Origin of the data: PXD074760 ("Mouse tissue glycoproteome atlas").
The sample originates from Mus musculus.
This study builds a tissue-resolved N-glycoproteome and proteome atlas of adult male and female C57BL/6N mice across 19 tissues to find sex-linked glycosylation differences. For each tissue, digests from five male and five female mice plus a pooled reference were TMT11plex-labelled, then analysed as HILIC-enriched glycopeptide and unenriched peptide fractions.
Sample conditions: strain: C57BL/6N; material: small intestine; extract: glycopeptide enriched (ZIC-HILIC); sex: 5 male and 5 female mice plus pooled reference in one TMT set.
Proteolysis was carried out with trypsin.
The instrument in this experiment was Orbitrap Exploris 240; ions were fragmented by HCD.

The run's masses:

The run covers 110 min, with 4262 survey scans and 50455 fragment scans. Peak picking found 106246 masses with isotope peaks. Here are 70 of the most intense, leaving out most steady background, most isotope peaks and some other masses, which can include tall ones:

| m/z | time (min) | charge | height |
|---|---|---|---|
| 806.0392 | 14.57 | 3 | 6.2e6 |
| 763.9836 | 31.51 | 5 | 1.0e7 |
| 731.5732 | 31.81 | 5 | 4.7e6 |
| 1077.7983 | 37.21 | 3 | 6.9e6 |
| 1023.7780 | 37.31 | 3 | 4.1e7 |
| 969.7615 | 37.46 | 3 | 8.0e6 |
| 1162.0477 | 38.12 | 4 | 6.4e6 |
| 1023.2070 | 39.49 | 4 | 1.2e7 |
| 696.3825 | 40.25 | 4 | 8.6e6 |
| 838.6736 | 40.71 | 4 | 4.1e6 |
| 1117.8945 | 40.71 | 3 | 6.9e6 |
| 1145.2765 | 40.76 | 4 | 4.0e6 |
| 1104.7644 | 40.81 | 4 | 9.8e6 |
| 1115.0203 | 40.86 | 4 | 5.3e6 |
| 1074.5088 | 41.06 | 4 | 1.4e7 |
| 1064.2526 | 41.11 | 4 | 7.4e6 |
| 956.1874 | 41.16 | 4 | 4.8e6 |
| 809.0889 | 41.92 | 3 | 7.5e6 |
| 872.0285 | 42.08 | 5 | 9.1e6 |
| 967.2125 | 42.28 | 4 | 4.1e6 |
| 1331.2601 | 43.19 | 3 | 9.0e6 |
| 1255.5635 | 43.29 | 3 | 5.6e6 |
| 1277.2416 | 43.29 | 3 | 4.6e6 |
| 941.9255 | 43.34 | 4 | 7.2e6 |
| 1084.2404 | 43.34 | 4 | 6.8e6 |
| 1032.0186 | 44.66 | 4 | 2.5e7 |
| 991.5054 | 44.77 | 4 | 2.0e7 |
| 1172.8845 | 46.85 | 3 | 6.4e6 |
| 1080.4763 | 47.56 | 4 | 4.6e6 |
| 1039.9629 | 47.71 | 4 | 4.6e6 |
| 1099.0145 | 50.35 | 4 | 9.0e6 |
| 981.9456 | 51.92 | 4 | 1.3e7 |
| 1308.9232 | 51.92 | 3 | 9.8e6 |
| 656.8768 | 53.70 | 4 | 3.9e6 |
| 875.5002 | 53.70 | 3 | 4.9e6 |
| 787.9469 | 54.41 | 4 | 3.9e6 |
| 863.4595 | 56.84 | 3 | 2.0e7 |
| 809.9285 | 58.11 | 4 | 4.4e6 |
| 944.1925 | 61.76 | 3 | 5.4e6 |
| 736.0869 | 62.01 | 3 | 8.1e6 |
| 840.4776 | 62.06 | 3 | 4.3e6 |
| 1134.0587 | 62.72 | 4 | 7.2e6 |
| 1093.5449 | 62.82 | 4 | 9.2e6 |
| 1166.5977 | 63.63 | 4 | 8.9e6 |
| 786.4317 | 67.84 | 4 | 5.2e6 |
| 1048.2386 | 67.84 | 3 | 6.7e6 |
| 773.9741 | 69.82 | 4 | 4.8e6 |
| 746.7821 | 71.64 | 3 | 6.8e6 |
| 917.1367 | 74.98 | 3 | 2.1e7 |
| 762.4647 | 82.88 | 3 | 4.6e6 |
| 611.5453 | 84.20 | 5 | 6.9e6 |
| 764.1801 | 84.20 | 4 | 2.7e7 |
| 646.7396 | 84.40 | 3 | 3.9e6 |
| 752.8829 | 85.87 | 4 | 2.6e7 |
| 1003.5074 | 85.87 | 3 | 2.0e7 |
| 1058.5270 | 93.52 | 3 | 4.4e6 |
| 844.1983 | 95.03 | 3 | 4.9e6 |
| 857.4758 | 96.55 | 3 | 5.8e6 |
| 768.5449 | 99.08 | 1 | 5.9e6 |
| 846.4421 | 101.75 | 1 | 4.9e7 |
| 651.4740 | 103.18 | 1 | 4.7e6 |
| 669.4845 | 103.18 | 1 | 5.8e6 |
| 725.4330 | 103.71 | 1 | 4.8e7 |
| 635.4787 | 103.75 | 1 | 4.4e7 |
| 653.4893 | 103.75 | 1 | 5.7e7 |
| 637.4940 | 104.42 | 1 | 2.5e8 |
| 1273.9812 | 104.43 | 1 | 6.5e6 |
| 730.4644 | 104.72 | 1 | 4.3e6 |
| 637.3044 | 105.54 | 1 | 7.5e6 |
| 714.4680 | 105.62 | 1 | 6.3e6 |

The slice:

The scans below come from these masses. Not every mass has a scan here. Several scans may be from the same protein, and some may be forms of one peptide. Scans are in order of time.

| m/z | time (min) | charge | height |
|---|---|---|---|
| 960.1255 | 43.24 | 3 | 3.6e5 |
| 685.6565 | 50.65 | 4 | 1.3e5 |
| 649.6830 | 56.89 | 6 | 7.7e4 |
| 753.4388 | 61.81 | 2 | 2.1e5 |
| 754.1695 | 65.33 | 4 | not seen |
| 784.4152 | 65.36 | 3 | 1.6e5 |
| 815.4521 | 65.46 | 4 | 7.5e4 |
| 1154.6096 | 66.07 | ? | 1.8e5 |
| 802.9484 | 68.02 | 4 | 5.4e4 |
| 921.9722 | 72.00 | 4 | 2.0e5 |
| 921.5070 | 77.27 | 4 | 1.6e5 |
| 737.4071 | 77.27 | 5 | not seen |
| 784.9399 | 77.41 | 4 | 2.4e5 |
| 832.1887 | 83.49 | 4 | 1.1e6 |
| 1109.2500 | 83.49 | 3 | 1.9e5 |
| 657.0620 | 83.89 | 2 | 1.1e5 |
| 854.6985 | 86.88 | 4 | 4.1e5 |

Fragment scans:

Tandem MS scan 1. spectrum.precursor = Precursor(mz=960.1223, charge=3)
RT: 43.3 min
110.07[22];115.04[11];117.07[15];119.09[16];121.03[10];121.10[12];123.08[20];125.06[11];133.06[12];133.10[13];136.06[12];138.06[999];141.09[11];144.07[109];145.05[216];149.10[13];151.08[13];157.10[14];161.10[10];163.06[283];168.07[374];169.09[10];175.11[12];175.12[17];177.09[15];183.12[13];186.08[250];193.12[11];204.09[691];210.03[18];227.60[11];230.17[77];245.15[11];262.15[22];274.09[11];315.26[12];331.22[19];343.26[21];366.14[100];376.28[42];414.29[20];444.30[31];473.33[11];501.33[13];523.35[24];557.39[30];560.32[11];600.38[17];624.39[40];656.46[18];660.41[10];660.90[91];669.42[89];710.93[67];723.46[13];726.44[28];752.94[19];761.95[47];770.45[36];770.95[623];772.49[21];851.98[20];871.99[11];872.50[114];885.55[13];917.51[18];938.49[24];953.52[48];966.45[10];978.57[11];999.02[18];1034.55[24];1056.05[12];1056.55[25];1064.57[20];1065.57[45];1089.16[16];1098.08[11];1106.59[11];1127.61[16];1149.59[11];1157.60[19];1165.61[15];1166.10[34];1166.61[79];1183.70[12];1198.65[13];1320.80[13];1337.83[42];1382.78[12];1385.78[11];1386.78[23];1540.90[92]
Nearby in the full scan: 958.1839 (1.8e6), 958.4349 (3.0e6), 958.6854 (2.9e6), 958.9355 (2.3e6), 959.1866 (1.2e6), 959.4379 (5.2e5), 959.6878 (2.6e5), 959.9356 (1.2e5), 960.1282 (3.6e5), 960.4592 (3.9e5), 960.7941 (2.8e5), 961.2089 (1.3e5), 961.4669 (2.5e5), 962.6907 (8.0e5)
Best match: (+229.16)-LASN(+1540.53)VTFK(+229.16) (confidence 90%)
Protein: Adhesion G protein-coupled receptor E5 (Adgre5, Q9Z0M6)
What each peak is: 138.06 [oxonium HexNAc fragment] | 144.07 [oxonium HexNAc fragment] | 168.07 [oxonium HexNAc-2H2O] | 186.08 [oxonium HexNAc-H2O] | 204.09 [oxonium HexNAc] | 230.17 [intact tag] | 315.26 [a1] | 343.26 [b1] | 366.14 [oxonium HexHexNAc] | 376.28 [y1] | 414.29 [b2] | 473.33 [a3] | 501.33 [b3] | 523.35 [y2] | 624.39 [y3] | 669.42 [Y0 2+] | 723.46 [y4] | 770.95 [Y1 2+] | 872.50 [Y2 2+] | 953.52 [Y3 2+] | 1034.55 [Y4 2+] | 1337.83 [Y0] | 1540.90 [Y1]

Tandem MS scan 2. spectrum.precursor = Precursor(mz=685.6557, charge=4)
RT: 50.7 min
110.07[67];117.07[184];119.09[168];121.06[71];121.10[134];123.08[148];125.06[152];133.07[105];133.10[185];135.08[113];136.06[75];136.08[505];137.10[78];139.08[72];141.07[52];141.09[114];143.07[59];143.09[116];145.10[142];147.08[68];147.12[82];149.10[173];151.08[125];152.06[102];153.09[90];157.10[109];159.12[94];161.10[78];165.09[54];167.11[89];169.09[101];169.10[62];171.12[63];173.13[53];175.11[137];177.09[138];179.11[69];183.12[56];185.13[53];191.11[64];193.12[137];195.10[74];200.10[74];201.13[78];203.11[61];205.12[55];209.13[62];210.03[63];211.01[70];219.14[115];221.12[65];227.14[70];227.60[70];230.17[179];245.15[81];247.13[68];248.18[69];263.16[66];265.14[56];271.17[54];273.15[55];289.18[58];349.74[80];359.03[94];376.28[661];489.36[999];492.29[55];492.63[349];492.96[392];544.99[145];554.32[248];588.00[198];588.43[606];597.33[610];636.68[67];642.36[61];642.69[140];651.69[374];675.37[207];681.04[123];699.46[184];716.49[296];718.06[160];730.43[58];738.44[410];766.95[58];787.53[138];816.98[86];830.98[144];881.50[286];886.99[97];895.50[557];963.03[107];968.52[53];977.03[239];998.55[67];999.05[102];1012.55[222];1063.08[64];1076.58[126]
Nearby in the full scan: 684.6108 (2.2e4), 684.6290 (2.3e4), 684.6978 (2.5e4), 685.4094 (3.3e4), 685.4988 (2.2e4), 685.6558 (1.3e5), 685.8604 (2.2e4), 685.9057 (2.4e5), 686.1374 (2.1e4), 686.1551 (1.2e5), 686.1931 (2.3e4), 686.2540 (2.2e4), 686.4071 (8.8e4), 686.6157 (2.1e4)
Best match: (+229.16)-RELVFK(+229.16)EDGQEYAQVIK(+229.16) (confidence 99%)
Protein: Eukaryotic translation initiation factor 1A, X-chromosomal (Eif1ax, Q8BMJ3) (or a close relative)
What each peak is: 136.08 [imm. Y] | 200.10 [int AQ] | 230.17 [intact tag] | 376.28 [y1] | 489.36 [y2] | 492.63 [b8 3+] | 492.96 [b8 3+ iso1] | 554.32 [b10 3+] | 588.43 [y3] | 597.33 [b11 3+] | 651.69 [b12 3+] | 675.37 [b13 3+] | 699.46 [y4-NH3] | 716.49 [y4] | 718.06 [b14 3+] | 738.44 [b8 2+] | 766.95 [b9 2+] | 787.53 [y5] | 830.98 [b10 2+] | 886.99 [b11-NH3 2+] | 895.50 [b11 2+] | 968.52 [b12-NH3 2+] | 977.03 [b12 2+] | 998.55 [y13-NH3 2+] | 999.05 [y13-NH3 2+ iso1] | 1012.55 [b13 2+] | 1076.58 [b14 2+]

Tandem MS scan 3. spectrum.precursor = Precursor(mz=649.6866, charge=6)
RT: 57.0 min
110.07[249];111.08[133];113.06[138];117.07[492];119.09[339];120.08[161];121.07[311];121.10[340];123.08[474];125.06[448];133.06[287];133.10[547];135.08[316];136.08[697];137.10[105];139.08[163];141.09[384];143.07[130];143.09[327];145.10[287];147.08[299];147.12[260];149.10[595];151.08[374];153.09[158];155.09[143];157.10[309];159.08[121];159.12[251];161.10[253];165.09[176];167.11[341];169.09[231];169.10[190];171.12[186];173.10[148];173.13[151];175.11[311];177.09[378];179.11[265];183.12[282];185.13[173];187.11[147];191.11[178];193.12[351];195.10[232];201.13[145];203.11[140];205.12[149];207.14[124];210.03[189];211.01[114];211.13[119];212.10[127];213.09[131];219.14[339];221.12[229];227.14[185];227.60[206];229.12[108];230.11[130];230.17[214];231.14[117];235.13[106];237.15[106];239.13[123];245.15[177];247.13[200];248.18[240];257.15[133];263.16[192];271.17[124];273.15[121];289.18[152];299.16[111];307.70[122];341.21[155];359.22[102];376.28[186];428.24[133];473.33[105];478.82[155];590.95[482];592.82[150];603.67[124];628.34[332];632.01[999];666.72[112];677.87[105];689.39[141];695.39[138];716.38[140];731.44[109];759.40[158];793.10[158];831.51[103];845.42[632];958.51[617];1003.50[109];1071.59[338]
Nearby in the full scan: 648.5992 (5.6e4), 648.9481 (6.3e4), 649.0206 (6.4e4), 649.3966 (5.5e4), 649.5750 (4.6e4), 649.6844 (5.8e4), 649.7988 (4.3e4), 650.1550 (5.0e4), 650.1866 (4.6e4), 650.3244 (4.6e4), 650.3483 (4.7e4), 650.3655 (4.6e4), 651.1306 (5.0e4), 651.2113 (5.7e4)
Best match: (+229.16)-RLDHYEK(+229.16)PELSLGSYEYVATLDYC(+57.02)RK(+229.16) (confidence 90%)
Protein: SEC24 homolog D, COPII coat complex component (Sec24d, Q6NXL1)
What each peak is: 110.07 [imm. H] | 136.08 [imm. Y] | 230.17 [intact tag] | 307.70 [b3 2+] | 376.28 [y1] | 428.24 [y4 2+] | 592.82 [y7 2+] | 628.34 [y8 2+] | 677.87 [y9 2+] | 695.39 [b14 3+] | 759.40 [y10 2+]

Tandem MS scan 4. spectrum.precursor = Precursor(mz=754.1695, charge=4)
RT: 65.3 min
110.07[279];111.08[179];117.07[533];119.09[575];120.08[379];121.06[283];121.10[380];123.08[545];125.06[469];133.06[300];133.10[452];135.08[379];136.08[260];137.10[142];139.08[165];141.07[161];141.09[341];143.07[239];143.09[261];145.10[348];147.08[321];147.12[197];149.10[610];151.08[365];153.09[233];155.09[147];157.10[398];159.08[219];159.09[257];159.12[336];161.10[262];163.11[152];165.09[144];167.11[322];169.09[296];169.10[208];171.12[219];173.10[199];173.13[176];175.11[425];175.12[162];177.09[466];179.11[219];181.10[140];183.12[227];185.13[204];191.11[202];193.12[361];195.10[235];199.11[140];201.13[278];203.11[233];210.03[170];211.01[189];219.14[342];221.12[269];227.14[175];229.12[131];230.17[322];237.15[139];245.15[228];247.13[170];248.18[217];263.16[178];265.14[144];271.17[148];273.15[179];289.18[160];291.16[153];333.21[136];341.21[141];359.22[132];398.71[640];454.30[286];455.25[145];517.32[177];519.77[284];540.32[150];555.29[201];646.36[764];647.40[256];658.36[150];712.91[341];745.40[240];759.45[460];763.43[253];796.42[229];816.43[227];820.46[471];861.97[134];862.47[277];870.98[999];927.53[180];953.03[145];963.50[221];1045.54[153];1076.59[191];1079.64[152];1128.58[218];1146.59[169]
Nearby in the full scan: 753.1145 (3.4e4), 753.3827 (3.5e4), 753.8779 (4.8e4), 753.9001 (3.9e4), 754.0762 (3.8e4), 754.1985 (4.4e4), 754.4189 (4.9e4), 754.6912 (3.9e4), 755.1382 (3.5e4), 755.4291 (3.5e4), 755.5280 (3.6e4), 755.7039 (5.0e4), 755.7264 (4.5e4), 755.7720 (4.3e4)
Best match: (+229.16)-LHGSGDLEAWEK(+229.16)GVLFASGQNLAR (confidence 90%)
Protein: Cytosol aminopeptidase (Lap3, Q9CPY7)
What each peak is: 110.07 [imm. H] | 120.08 [imm. F] | 159.09 [imm. W] | 175.12 [y1] | 230.17 [intact tag] | 237.15 [y4 2+] | 398.71 [b6 2+] | 455.25 [b7 2+] | 519.77 [b8 2+] | 555.29 [b9 2+] | 658.36 [y6] | 745.40 [y7] | 796.42 [b6] | 816.43 [y8] | 953.03 [y15 2+] | 963.50 [y9] | 1076.59 [y10]

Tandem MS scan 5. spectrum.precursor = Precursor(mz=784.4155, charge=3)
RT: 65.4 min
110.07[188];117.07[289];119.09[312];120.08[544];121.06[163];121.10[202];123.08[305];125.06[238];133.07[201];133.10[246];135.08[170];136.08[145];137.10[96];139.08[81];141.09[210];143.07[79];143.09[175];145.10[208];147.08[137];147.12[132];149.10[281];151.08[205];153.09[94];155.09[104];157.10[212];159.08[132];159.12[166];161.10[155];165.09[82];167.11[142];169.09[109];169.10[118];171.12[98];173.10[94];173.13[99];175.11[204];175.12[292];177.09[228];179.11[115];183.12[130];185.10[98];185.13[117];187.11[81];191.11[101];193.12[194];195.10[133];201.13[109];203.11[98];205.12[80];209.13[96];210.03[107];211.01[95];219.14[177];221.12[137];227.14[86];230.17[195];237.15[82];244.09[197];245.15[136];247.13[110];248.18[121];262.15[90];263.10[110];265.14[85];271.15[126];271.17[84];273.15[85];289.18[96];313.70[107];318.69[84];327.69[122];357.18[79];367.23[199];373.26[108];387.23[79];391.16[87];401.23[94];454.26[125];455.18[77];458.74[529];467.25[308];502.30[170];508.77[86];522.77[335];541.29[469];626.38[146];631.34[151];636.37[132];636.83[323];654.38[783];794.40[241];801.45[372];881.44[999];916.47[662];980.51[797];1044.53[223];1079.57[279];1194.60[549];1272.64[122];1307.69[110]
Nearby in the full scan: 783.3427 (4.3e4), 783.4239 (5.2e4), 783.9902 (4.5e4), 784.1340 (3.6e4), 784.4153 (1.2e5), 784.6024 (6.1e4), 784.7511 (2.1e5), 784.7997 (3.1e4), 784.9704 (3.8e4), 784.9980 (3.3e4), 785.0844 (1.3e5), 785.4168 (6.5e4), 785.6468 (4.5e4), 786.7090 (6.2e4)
Best match: (+229.16)-HSSIFDQLDVVSYEEVVR (confidence 99%)
Protein: 55 kDa erythrocyte membrane protein (Mpp1, P70290)
What each peak is: 110.07 [imm. H] | 120.08 [imm. F] | 136.08 [imm. Y] | 175.12 [y1] | 230.17 [intact tag] | 244.09 [int DQ] | 262.15 [b3-H2O 2+] | 263.10 [int FD] | 271.15 [b3 2+] | 318.69 [b4-H2O 2+] | 327.69 [b4 2+] | 357.18 [int DQL] | 367.23 [b1] | 373.26 [y3] | 391.16 [int FDQ] | 401.23 [b5 2+] | 454.26 [b2] | 458.74 [b6 2+] | 502.30 [y4] | 522.77 [b7 2+] | 541.29 [b3] | 626.38 [a4] | 631.34 [y5] | 636.37 [b4-H2O] | 636.83 [b9 2+] | 654.38 [b4] | 794.40 [y6] | 801.45 [b5] | 881.44 [y7] | 916.47 [b6] | 980.51 [y8] | 1044.53 [b7] | 1079.57 [y9] | 1194.60 [y10] | 1272.64 [b9] | 1307.69 [y11]

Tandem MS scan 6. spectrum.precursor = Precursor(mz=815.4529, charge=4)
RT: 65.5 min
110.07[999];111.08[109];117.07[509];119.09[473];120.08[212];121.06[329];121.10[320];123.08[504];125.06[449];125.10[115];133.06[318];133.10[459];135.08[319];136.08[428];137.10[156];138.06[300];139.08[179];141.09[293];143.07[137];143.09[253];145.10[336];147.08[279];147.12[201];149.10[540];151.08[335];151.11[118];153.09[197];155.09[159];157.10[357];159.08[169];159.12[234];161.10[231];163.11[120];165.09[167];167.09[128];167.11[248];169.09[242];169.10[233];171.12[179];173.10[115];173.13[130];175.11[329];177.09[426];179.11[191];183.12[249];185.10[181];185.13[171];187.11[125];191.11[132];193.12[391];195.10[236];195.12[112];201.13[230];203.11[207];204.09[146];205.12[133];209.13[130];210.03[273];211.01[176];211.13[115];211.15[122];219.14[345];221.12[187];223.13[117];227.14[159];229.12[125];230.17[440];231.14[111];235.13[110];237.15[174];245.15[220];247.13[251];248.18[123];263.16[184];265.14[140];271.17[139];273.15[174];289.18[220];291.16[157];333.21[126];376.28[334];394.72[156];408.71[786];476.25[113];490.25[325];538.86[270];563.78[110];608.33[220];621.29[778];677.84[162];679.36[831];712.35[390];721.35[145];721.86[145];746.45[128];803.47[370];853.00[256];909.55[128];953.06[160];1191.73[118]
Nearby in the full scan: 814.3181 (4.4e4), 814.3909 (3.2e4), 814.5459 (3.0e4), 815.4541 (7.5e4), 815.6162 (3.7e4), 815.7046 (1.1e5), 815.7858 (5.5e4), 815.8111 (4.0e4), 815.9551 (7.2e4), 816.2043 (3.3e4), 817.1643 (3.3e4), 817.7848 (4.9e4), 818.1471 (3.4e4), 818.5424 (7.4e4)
Best match: (+229.16)-SQYAHYFDLSLVNNSVDETLK(+229.16)K(+229.16) (confidence 99%)
Protein: 55 kDa erythrocyte membrane protein (Mpp1, P70290)
What each peak is: 110.07 [imm. H] | 120.08 [imm. F] | 136.08 [imm. Y] | 230.17 [intact tag] | 376.28 [y1] | 408.71 [b5 2+] | 490.25 [b6 2+] | 538.86 [y5 2+] | 563.78 [b7 2+] | 608.33 [b3] | 621.29 [b8 2+] | 677.84 [b9 2+] | 679.36 [b4] | 712.35 [b10-H2O 2+] | 721.35 [b10 2+] | 721.86 [b10 2+ iso1] | 746.45 [y9 2+] | 803.47 [y10 2+] | 853.00 [y11 2+] | 909.55 [y12 2+] | 953.06 [y13 2+] | 1191.73 [y6]

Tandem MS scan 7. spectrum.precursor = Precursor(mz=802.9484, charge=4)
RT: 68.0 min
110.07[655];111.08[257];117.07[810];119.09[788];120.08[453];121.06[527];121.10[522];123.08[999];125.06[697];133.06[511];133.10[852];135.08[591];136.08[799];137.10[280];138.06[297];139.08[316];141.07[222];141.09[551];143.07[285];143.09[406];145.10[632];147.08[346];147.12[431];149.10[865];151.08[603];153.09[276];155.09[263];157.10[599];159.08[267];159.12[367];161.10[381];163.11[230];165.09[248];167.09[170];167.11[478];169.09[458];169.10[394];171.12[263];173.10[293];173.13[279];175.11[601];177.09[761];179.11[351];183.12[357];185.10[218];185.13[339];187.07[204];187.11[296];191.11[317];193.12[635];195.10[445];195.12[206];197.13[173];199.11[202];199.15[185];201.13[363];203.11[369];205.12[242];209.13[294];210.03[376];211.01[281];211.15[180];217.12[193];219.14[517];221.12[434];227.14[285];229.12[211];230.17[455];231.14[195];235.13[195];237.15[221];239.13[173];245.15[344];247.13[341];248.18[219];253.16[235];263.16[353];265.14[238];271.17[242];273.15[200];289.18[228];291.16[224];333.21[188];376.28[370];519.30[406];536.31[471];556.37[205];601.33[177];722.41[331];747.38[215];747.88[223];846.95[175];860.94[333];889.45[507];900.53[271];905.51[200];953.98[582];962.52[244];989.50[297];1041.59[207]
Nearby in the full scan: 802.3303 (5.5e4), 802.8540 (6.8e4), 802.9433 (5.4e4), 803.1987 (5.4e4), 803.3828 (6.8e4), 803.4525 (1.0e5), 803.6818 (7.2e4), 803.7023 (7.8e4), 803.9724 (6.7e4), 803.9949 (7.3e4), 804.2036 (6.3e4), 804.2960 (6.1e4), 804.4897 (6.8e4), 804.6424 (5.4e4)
Best match: (+229.16)-NLVFSDGYVVK(+229.16)ETIGVGSYSVC(+57.02)K(+229.16) (confidence 90%)
Protein: Ribosomal protein S6 kinase alpha-1 (Rps6ka1, P18653)
What each peak is: 120.08 [imm. F] | 136.08 [imm. Y] | 230.17 [intact tag] | 376.28 [y1] | 536.31 [y2] | 556.37 [b3] | 722.41 [y4] | 962.52 [b7]

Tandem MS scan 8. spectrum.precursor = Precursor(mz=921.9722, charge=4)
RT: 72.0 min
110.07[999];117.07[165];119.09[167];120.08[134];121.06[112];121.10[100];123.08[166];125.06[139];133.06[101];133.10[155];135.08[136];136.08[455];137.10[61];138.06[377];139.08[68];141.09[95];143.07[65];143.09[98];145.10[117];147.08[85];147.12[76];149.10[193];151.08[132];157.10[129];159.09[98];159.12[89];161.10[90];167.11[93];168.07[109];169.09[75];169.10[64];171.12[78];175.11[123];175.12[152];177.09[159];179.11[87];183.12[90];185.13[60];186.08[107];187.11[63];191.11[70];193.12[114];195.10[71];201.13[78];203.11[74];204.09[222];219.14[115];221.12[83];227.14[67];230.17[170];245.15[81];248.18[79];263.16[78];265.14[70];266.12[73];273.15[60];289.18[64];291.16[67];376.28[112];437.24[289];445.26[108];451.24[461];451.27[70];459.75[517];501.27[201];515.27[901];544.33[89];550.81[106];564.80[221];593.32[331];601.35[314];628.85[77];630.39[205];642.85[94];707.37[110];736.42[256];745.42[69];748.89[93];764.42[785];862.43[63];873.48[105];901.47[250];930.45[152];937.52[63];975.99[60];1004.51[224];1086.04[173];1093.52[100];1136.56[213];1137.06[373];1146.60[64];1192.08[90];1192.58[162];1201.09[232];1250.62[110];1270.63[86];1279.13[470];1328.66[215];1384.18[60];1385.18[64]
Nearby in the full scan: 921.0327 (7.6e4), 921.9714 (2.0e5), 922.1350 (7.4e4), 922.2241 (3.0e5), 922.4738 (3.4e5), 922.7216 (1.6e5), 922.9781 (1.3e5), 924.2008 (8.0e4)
Best match: (+229.16)-SQVGYHQVGVETYGGGIWSTWFDRDLTLAGR (confidence 99%)
Protein: Aspartyl aminopeptidase (Dnpep, Q9Z2W0)
What each peak is: 110.07 [imm. H] | 120.08 [imm. F] | 136.08 [imm. Y] | 159.09 [imm. W] | 175.12 [y1] | 230.17 [intact tag] | 266.12 [int HQ] | 445.26 [b2] | 451.24 [b6 2+] | 451.27 [y8 2+] | 515.27 [b7 2+] | 544.33 [b3] | 564.80 [b8 2+] | 593.32 [b9 2+] | 601.35 [b4] | 630.39 [y6] | 642.85 [b10 2+] | 707.37 [b11 2+] | 736.42 [a5] | 745.42 [y7] | 748.89 [b12-H2O 2+] | 764.42 [b5] | 862.43 [y14 2+] | 873.48 [a6] | 901.47 [b6] | 975.99 [y17 2+] | 1004.51 [y18 2+] | 1086.04 [y19 2+] | 1136.56 [y20 2+] | 1137.06 [y20 2+ iso1] | 1146.60 [y10-NH3] | 1192.08 [y21-H2O 2+] | 1192.58 [y21-H2O 2+ iso1] | 1201.09 [y21 2+] | 1250.62 [y22 2+] | 1270.63 [y23-NH3 2+] | 1279.13 [y23 2+] | 1328.66 [y24 2+] | 1384.18 [y25-NH3 2+]

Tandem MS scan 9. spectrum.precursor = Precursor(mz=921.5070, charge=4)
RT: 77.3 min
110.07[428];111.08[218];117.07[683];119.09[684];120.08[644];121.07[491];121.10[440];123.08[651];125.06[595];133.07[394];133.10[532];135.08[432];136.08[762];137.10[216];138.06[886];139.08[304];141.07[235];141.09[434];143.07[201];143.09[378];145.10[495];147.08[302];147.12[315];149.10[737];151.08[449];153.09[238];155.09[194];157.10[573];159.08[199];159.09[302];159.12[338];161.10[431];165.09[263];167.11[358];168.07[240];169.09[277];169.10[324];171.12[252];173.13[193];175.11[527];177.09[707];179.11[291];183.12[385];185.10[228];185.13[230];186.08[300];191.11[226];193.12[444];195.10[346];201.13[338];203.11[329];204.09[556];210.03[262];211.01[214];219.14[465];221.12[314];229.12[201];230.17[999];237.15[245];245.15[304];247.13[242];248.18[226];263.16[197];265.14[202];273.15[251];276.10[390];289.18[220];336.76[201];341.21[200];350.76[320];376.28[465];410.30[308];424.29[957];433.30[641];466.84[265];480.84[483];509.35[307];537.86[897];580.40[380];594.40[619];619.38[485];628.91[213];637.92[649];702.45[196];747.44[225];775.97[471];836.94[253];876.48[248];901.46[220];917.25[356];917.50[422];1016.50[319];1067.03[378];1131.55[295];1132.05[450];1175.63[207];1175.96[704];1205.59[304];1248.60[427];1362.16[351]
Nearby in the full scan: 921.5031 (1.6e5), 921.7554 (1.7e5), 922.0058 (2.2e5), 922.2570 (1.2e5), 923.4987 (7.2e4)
Best match: (+229.16)-K(+229.16)LFIGGLSFETTEESLRNYYEQWGK(+229.16) (confidence 99%)
Protein: Heterogeneous nuclear ribonucleoproteins A2/B1 (Hnrnpa2b1, O88569)
What each peak is: 120.08 [imm. F] | 136.08 [imm. Y] | 159.09 [imm. W] | 230.17 [intact tag] | 350.76 [b2 2+] | 376.28 [y1] | 424.29 [b3 2+] | 433.30 [y2] | 480.84 [b4 2+] | 509.35 [b5 2+] | 537.86 [b6 2+] | 594.40 [b7 2+] | 619.38 [y3] | 628.91 [b8-H2O 2+] | 637.92 [b8 2+] | 702.45 [b9-H2O 2+] | 747.44 [y4] | 775.97 [b10 2+] | 836.94 [y11 2+] | 876.48 [y5] | 901.46 [y12 2+] | 917.25 [p-NH3 4+] | 917.50 [p-NH3 4+ iso1] | 1016.50 [y14 2+] | 1067.03 [y15 2+] | 1131.55 [y16 2+] | 1132.05 [y16 2+ iso1] | 1248.60 [y18 2+] | 1362.16 [y21 2+]

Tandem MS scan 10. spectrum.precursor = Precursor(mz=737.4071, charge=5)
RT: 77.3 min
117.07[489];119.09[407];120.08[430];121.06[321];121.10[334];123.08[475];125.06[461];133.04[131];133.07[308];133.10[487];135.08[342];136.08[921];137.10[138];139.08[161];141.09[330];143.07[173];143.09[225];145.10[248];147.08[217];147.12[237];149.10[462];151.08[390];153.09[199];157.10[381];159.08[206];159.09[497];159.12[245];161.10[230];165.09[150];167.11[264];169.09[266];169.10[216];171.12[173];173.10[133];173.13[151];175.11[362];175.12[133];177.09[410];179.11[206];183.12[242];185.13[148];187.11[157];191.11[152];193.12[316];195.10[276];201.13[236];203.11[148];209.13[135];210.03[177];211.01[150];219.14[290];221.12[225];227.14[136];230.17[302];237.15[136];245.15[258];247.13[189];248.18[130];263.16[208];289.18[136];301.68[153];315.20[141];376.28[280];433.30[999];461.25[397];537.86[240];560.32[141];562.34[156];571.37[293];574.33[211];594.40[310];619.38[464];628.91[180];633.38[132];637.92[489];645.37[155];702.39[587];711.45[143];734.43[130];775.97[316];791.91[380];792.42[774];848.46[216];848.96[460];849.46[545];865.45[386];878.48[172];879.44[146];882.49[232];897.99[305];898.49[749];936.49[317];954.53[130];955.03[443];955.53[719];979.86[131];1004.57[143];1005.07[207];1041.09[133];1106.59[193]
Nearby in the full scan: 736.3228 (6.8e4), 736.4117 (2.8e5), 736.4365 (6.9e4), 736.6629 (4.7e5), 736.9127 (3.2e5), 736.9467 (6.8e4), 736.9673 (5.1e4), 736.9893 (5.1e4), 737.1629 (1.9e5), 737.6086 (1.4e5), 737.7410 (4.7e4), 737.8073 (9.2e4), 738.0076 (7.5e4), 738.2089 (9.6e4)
Same neutral mass as scan 9, at another charge and at about the same time. The peaks in common include scan 9's b6 2+, b7 2+, b8 2+, b10 2+, y1, y2 and y3.
Best match: (+229.16)-K(+229.16)LFIGGLSFETTEESLRNYYEQWGK(+229.16) (confidence 90%)
Protein: Heterogeneous nuclear ribonucleoproteins A2/B1 (Hnrnpa2b1, O88569)
What each peak is: 120.08 [imm. F] | 136.08 [imm. Y] | 159.09 [imm. W] | 230.17 [intact tag] | 301.68 [y3-NH3 2+] | 376.28 [y1] | 433.30 [y2] | 537.86 [b6 2+] | 594.40 [b7 2+] | 619.38 [y3] | 628.91 [b8-H2O 2+] | 637.92 [b8 2+] | 711.45 [b9 2+] | 775.97 [b10 2+]

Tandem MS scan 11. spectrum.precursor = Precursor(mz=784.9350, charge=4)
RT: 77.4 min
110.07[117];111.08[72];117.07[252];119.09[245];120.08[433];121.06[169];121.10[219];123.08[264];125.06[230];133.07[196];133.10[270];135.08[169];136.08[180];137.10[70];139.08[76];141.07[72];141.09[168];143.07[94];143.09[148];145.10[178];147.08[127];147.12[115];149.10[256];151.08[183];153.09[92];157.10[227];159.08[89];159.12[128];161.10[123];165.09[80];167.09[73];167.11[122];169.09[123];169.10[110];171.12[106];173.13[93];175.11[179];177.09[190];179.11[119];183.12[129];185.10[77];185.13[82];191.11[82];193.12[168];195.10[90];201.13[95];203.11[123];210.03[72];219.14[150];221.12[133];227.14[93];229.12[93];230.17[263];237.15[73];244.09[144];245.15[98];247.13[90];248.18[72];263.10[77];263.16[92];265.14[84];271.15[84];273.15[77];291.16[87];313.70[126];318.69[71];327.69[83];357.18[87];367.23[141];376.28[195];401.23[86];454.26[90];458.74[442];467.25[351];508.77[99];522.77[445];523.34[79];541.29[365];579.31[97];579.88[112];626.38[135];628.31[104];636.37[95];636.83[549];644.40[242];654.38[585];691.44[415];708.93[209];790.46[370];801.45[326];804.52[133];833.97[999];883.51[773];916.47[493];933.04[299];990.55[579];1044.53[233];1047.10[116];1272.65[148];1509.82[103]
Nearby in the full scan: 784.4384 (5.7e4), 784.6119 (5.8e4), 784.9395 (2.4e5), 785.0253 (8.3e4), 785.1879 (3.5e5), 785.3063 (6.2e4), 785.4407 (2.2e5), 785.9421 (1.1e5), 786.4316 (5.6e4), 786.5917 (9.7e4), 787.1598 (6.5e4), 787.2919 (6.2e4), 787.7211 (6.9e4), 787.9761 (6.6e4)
Relative to scan 5, the neutral mass is about 785.49 Da heavier. Recurring here: that scan's b5, b5 2+, b6, b6 2+, b7, b7 2+, b9 and b9 2+.
Best match: (+229.16)-HSSIFDQLDVVSYEEVVRLPAFK(+229.16) (confidence 99%)
Protein: 55 kDa erythrocyte membrane protein (Mpp1, P70290)
What each peak is: 110.07 [imm. H] | 120.08 [imm. F] | 136.08 [imm. Y] | 230.17 [intact tag] | 244.09 [int DQ] | 263.10 [int FD] | 271.15 [b3 2+] | 318.69 [b4-H2O 2+] | 327.69 [b4 2+] | 357.18 [int DQL] | 367.23 [b1] | 376.28 [y1] | 401.23 [b5 2+] | 454.26 [b2] | 458.74 [b6 2+] | 522.77 [b7 2+] | 523.34 [y2] | 541.29 [b3] | 579.31 [b8 2+] | 579.88 [y8 2+] | 626.38 [a4] | 628.31 [b9-NH3 2+] | 636.37 [b4-H2O] | 636.83 [b9 2+] | 644.40 [y9 2+] | 654.38 [b4] | 691.44 [y4] | 708.93 [y10 2+] | 790.46 [y11 2+] | 801.45 [b5] | 804.52 [y5] | 833.97 [y12 2+] | 883.51 [y13 2+] | 916.47 [b6] | 933.04 [y14 2+] | 990.55 [y15 2+] | 1044.53 [b7] | 1047.10 [y16 2+] | 1272.65 [b9]

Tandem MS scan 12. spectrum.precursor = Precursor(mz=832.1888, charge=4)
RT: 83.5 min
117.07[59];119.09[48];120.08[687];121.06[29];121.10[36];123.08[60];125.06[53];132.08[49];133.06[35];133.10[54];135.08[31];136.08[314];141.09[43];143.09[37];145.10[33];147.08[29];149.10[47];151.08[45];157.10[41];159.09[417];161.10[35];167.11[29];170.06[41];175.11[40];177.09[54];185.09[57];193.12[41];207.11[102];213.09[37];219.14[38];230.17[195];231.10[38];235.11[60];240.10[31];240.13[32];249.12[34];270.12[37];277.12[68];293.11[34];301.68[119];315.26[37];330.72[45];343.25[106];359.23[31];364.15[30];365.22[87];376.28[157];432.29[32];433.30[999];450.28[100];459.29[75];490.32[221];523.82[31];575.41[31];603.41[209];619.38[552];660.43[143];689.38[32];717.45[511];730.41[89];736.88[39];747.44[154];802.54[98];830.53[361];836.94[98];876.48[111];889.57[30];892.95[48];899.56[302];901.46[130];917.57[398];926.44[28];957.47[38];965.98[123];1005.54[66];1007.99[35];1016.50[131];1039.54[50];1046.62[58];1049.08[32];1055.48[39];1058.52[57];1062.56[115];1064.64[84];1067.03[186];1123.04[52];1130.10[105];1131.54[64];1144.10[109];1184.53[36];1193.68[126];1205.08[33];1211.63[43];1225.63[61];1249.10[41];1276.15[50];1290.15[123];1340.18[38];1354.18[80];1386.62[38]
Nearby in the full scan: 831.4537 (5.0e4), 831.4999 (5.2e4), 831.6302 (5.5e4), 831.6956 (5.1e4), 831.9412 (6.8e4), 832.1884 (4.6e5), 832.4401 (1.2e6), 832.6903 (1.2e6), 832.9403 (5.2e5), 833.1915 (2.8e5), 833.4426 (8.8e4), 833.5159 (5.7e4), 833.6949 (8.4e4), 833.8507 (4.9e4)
Relative to scan 9, the neutral mass is about 357.27 Da lighter. The peaks in common include scan 9's y3, y4, y5, y11 2+, y12 2+, y14 2+, y15 2+ and y16 2+.
Best match: (+229.16)-LFIGGLSFETTEESLRNYYEQWGK(+229.16) (confidence 99%)
Protein: Heterogeneous nuclear ribonucleoproteins A2/B1 (Hnrnpa2b1, O88569)
What each peak is: 120.08 [imm. F] | 136.08 [imm. Y] | 159.09 [imm. W] | 207.11 [int SF-CO] | 213.09 [int ET-H2O] | 230.17 [intact tag] | 231.10 [int ET] | 235.11 [int SF] | 249.12 [int FE-CO] | 277.12 [int FE] | 293.11 [int YE] | 301.68 [y3-NH3 2+] | 315.26 [a1] | 343.25 [b1] | 364.15 [int SFE] | 376.28 [y1] | 433.30 [y2] | 490.32 [b2] | 575.41 [a3] | 603.41 [b3] | 619.38 [y3] | 660.43 [b4] | 717.45 [b5] | 730.41 [y4-NH3] | 736.88 [y9 2+] | 747.44 [y4] | 802.54 [a6] | 830.53 [b6] | 836.94 [y11 2+] | 876.48 [y5] | 889.57 [a7] | 892.95 [y12-NH3 2+] | 899.56 [b7-H2O] | 901.46 [y12 2+] | 917.57 [b7] | 957.47 [y13-NH3 2+] | 965.98 [y13 2+] | 1005.54 [b16 2+] | 1007.99 [y14-NH3 2+] | 1016.50 [y14 2+] | 1039.54 [y6] | 1046.62 [b8-H2O] | 1058.52 [y15-NH3 2+] | 1062.56 [b17 2+] | 1064.64 [b8] | 1067.03 [y15 2+] | 1123.04 [y16-NH3 2+] | 1131.54 [y16 2+] | 1144.10 [b18 2+] | 1193.68 [b9] | 1205.08 [y17 2+] | 1225.63 [b19 2+] | 1290.15 [b20 2+] | 1354.18 [b21 2+]

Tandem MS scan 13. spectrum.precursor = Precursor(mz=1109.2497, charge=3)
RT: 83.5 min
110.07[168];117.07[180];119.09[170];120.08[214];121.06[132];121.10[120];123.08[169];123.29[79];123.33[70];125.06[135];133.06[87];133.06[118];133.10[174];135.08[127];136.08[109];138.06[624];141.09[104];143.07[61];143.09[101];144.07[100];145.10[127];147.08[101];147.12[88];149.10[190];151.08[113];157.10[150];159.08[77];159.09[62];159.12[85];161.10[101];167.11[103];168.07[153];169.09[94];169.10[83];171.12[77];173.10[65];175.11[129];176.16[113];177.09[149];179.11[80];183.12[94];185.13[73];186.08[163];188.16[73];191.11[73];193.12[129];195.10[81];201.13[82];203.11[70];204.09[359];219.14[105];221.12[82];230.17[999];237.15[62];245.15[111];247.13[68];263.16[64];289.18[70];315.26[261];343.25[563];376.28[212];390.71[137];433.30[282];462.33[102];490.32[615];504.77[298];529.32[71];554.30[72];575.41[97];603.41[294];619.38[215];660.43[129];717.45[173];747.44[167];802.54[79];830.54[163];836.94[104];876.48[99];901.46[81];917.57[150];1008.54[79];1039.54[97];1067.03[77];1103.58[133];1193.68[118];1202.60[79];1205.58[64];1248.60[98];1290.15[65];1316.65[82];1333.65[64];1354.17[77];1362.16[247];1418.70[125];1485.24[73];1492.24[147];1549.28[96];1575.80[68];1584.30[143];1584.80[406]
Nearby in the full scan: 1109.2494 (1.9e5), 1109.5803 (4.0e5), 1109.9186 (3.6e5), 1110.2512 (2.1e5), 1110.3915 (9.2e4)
Same neutral mass as scan 12, at another charge and at about the same time. The peaks in common include scan 12's y2, y3, y4, y5, y6, y11 2+, y12 2+ and y15 2+.
Best match: (+229.16)-LFIGGLSFETTEESLRNYYEQWGK(+229.16) (confidence 99%)
Protein: Heterogeneous nuclear ribonucleoproteins A2/B1 (Hnrnpa2b1, O88569)
What each peak is: 120.08 [imm. F] | 136.08 [imm. Y] | 159.09 [imm. W] | 230.17 [intact tag] | 315.26 [a1] | 343.25 [b1] | 376.28 [y1] | 433.30 [y2] | 462.33 [a2] | 490.32 [b2] | 575.41 [a3] | 603.41 [b3] | 619.38 [y3] | 660.43 [b4] | 717.45 [b5] | 747.44 [y4] | 802.54 [a6] | 830.54 [b6] | 836.94 [y11 2+] | 876.48 [y5] | 901.46 [y12 2+] | 917.57 [b7] | 1039.54 [y6] | 1067.03 [y15 2+] | 1103.58 [p-NH3 3+] | 1193.68 [b9] | 1202.60 [y7] | 1248.60 [y18 2+] | 1290.15 [b20 2+] | 1316.65 [y8] | 1333.65 [y20 2+] | 1354.17 [b21 2+] | 1362.16 [y21 2+] | 1418.70 [y22 2+] | 1492.24 [y23 2+]

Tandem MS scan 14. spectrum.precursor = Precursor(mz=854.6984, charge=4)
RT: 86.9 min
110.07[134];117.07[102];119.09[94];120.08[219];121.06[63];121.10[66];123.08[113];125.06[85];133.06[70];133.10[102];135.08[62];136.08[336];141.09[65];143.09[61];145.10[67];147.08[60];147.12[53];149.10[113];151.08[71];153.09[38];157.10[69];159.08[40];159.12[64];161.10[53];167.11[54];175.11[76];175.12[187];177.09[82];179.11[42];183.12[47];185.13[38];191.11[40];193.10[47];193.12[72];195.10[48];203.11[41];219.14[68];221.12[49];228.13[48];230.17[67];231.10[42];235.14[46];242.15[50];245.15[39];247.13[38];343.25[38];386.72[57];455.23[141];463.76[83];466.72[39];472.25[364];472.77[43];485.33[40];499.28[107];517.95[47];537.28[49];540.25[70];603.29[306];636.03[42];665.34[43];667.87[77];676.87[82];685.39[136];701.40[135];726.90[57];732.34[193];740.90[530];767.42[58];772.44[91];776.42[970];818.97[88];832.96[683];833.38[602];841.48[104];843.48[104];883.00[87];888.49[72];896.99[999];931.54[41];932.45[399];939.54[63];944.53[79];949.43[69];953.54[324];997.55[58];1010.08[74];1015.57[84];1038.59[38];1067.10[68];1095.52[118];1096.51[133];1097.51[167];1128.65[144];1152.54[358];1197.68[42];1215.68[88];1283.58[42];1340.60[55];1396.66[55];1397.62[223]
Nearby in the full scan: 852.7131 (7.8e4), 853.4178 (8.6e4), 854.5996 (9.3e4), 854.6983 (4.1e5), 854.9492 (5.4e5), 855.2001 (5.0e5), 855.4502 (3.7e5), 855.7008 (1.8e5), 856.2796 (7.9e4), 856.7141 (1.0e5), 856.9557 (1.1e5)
Best match: (+229.16)-LAASEAATAISHQAIQILGGMGYVTEMPAER (confidence 99%)
Protein: Short-chain specific acyl-CoA dehydrogenase, mitochondrial (Acads, Q07417)
What each peak is: 110.07 [imm. H] | 136.08 [imm. Y] | 175.12 [y1] | 228.13 [int LGG] | 230.17 [intact tag] | 231.10 [int TE] | 242.15 [int IQ] | 343.25 [b1] | 455.23 [y4-NH3] | 472.25 [y4] | 485.33 [b3] | 603.29 [y5] | 667.87 [b12-H2O 2+] | 676.87 [b12 2+] | 701.40 [b5] | 732.34 [y6] | 740.90 [b13 2+] | 767.42 [b14-H2O 2+] | 772.44 [b6] | 776.42 [b14 2+] | 832.96 [b15 2+] | 833.38 [y7] | 843.48 [b7] | 888.49 [b16-NH3 2+] | 896.99 [b16 2+] | 932.45 [y8] | 944.53 [b8] | 953.54 [b17 2+] | 997.55 [b9-H2O] | 1010.08 [b18 2+] | 1015.57 [b9] | 1038.59 [b19 2+] | 1067.10 [b20 2+] | 1095.52 [y9] | 1096.51 [y9 iso1] | 1097.51 [y9 iso2] | 1128.65 [b10] | 1152.54 [y10] | 1197.68 [b11-H2O] | 1215.68 [b11] | 1283.58 [y11] | 1340.60 [y12] | 1397.62 [y13]

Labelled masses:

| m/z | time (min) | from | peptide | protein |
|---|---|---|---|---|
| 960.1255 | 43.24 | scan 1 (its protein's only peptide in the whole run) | (+229.16)-LASN(+1540.53)VTFK(+229.16) | Adgre5 (rests on one peptide) |
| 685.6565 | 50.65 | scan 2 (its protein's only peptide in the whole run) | (+229.16)-RELVFK(+229.16)EDGQEYAQVIK(+229.16) | Eif1ax (or a close relative) (rests on one peptide) |
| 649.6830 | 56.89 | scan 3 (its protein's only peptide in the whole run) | (+229.16)-RLDHYEK(+229.16)PELSLGSYEYVATLDYC(+57.02)RK(+229.16) | Sec24d (rests on one peptide) |
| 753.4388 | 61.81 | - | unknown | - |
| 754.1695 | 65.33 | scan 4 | (+229.16)-LHGSGDLEAWEK(+229.16)GVLFASGQNLAR | Lap3 |
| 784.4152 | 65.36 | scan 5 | (+229.16)-HSSIFDQLDVVSYEEVVR | Mpp1 |
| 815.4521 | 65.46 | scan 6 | (+229.16)-SQYAHYFDLSLVNNSVDETLK(+229.16)K(+229.16) | Mpp1 |
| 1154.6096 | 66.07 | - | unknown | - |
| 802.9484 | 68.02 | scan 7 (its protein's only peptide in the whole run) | (+229.16)-NLVFSDGYVVK(+229.16)ETIGVGSYSVC(+57.02)K(+229.16) | Rps6ka1 (rests on one peptide) |
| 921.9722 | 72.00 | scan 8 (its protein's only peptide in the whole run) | (+229.16)-SQVGYHQVGVETYGGGIWSTWFDRDLTLAGR | Dnpep (rests on one peptide) |
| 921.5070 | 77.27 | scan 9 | (+229.16)-K(+229.16)LFIGGLSFETTEESLRNYYEQWGK(+229.16) | Hnrnpa2b1 |
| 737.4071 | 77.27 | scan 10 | (+229.16)-K(+229.16)LFIGGLSFETTEESLRNYYEQWGK(+229.16) | Hnrnpa2b1 |
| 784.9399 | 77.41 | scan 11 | (+229.16)-HSSIFDQLDVVSYEEVVRLPAFK(+229.16) | Mpp1 |
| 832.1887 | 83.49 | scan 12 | (+229.16)-LFIGGLSFETTEESLRNYYEQWGK(+229.16) | Hnrnpa2b1 |
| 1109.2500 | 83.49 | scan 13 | (+229.16)-LFIGGLSFETTEESLRNYYEQWGK(+229.16) | Hnrnpa2b1 |
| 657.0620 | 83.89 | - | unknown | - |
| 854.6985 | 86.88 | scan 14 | (+229.16)-LAASEAATAISHQAIQILGGMGYVTEMPAER | Acads |

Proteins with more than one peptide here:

- Scans 5, 6 and 11: 3 peptides of 55 kDa erythrocyte membrane protein (Mpp1, P70290). These scans cover residues 259-281 and 424-445 of its 466 residues.
- Scans 9, 10, 12 and 13: 2 peptides of Heterogeneous nuclear ribonucleoproteins A2/B1 (Hnrnpa2b1, O88569). These scans cover residues 22-46 of its 353 residues.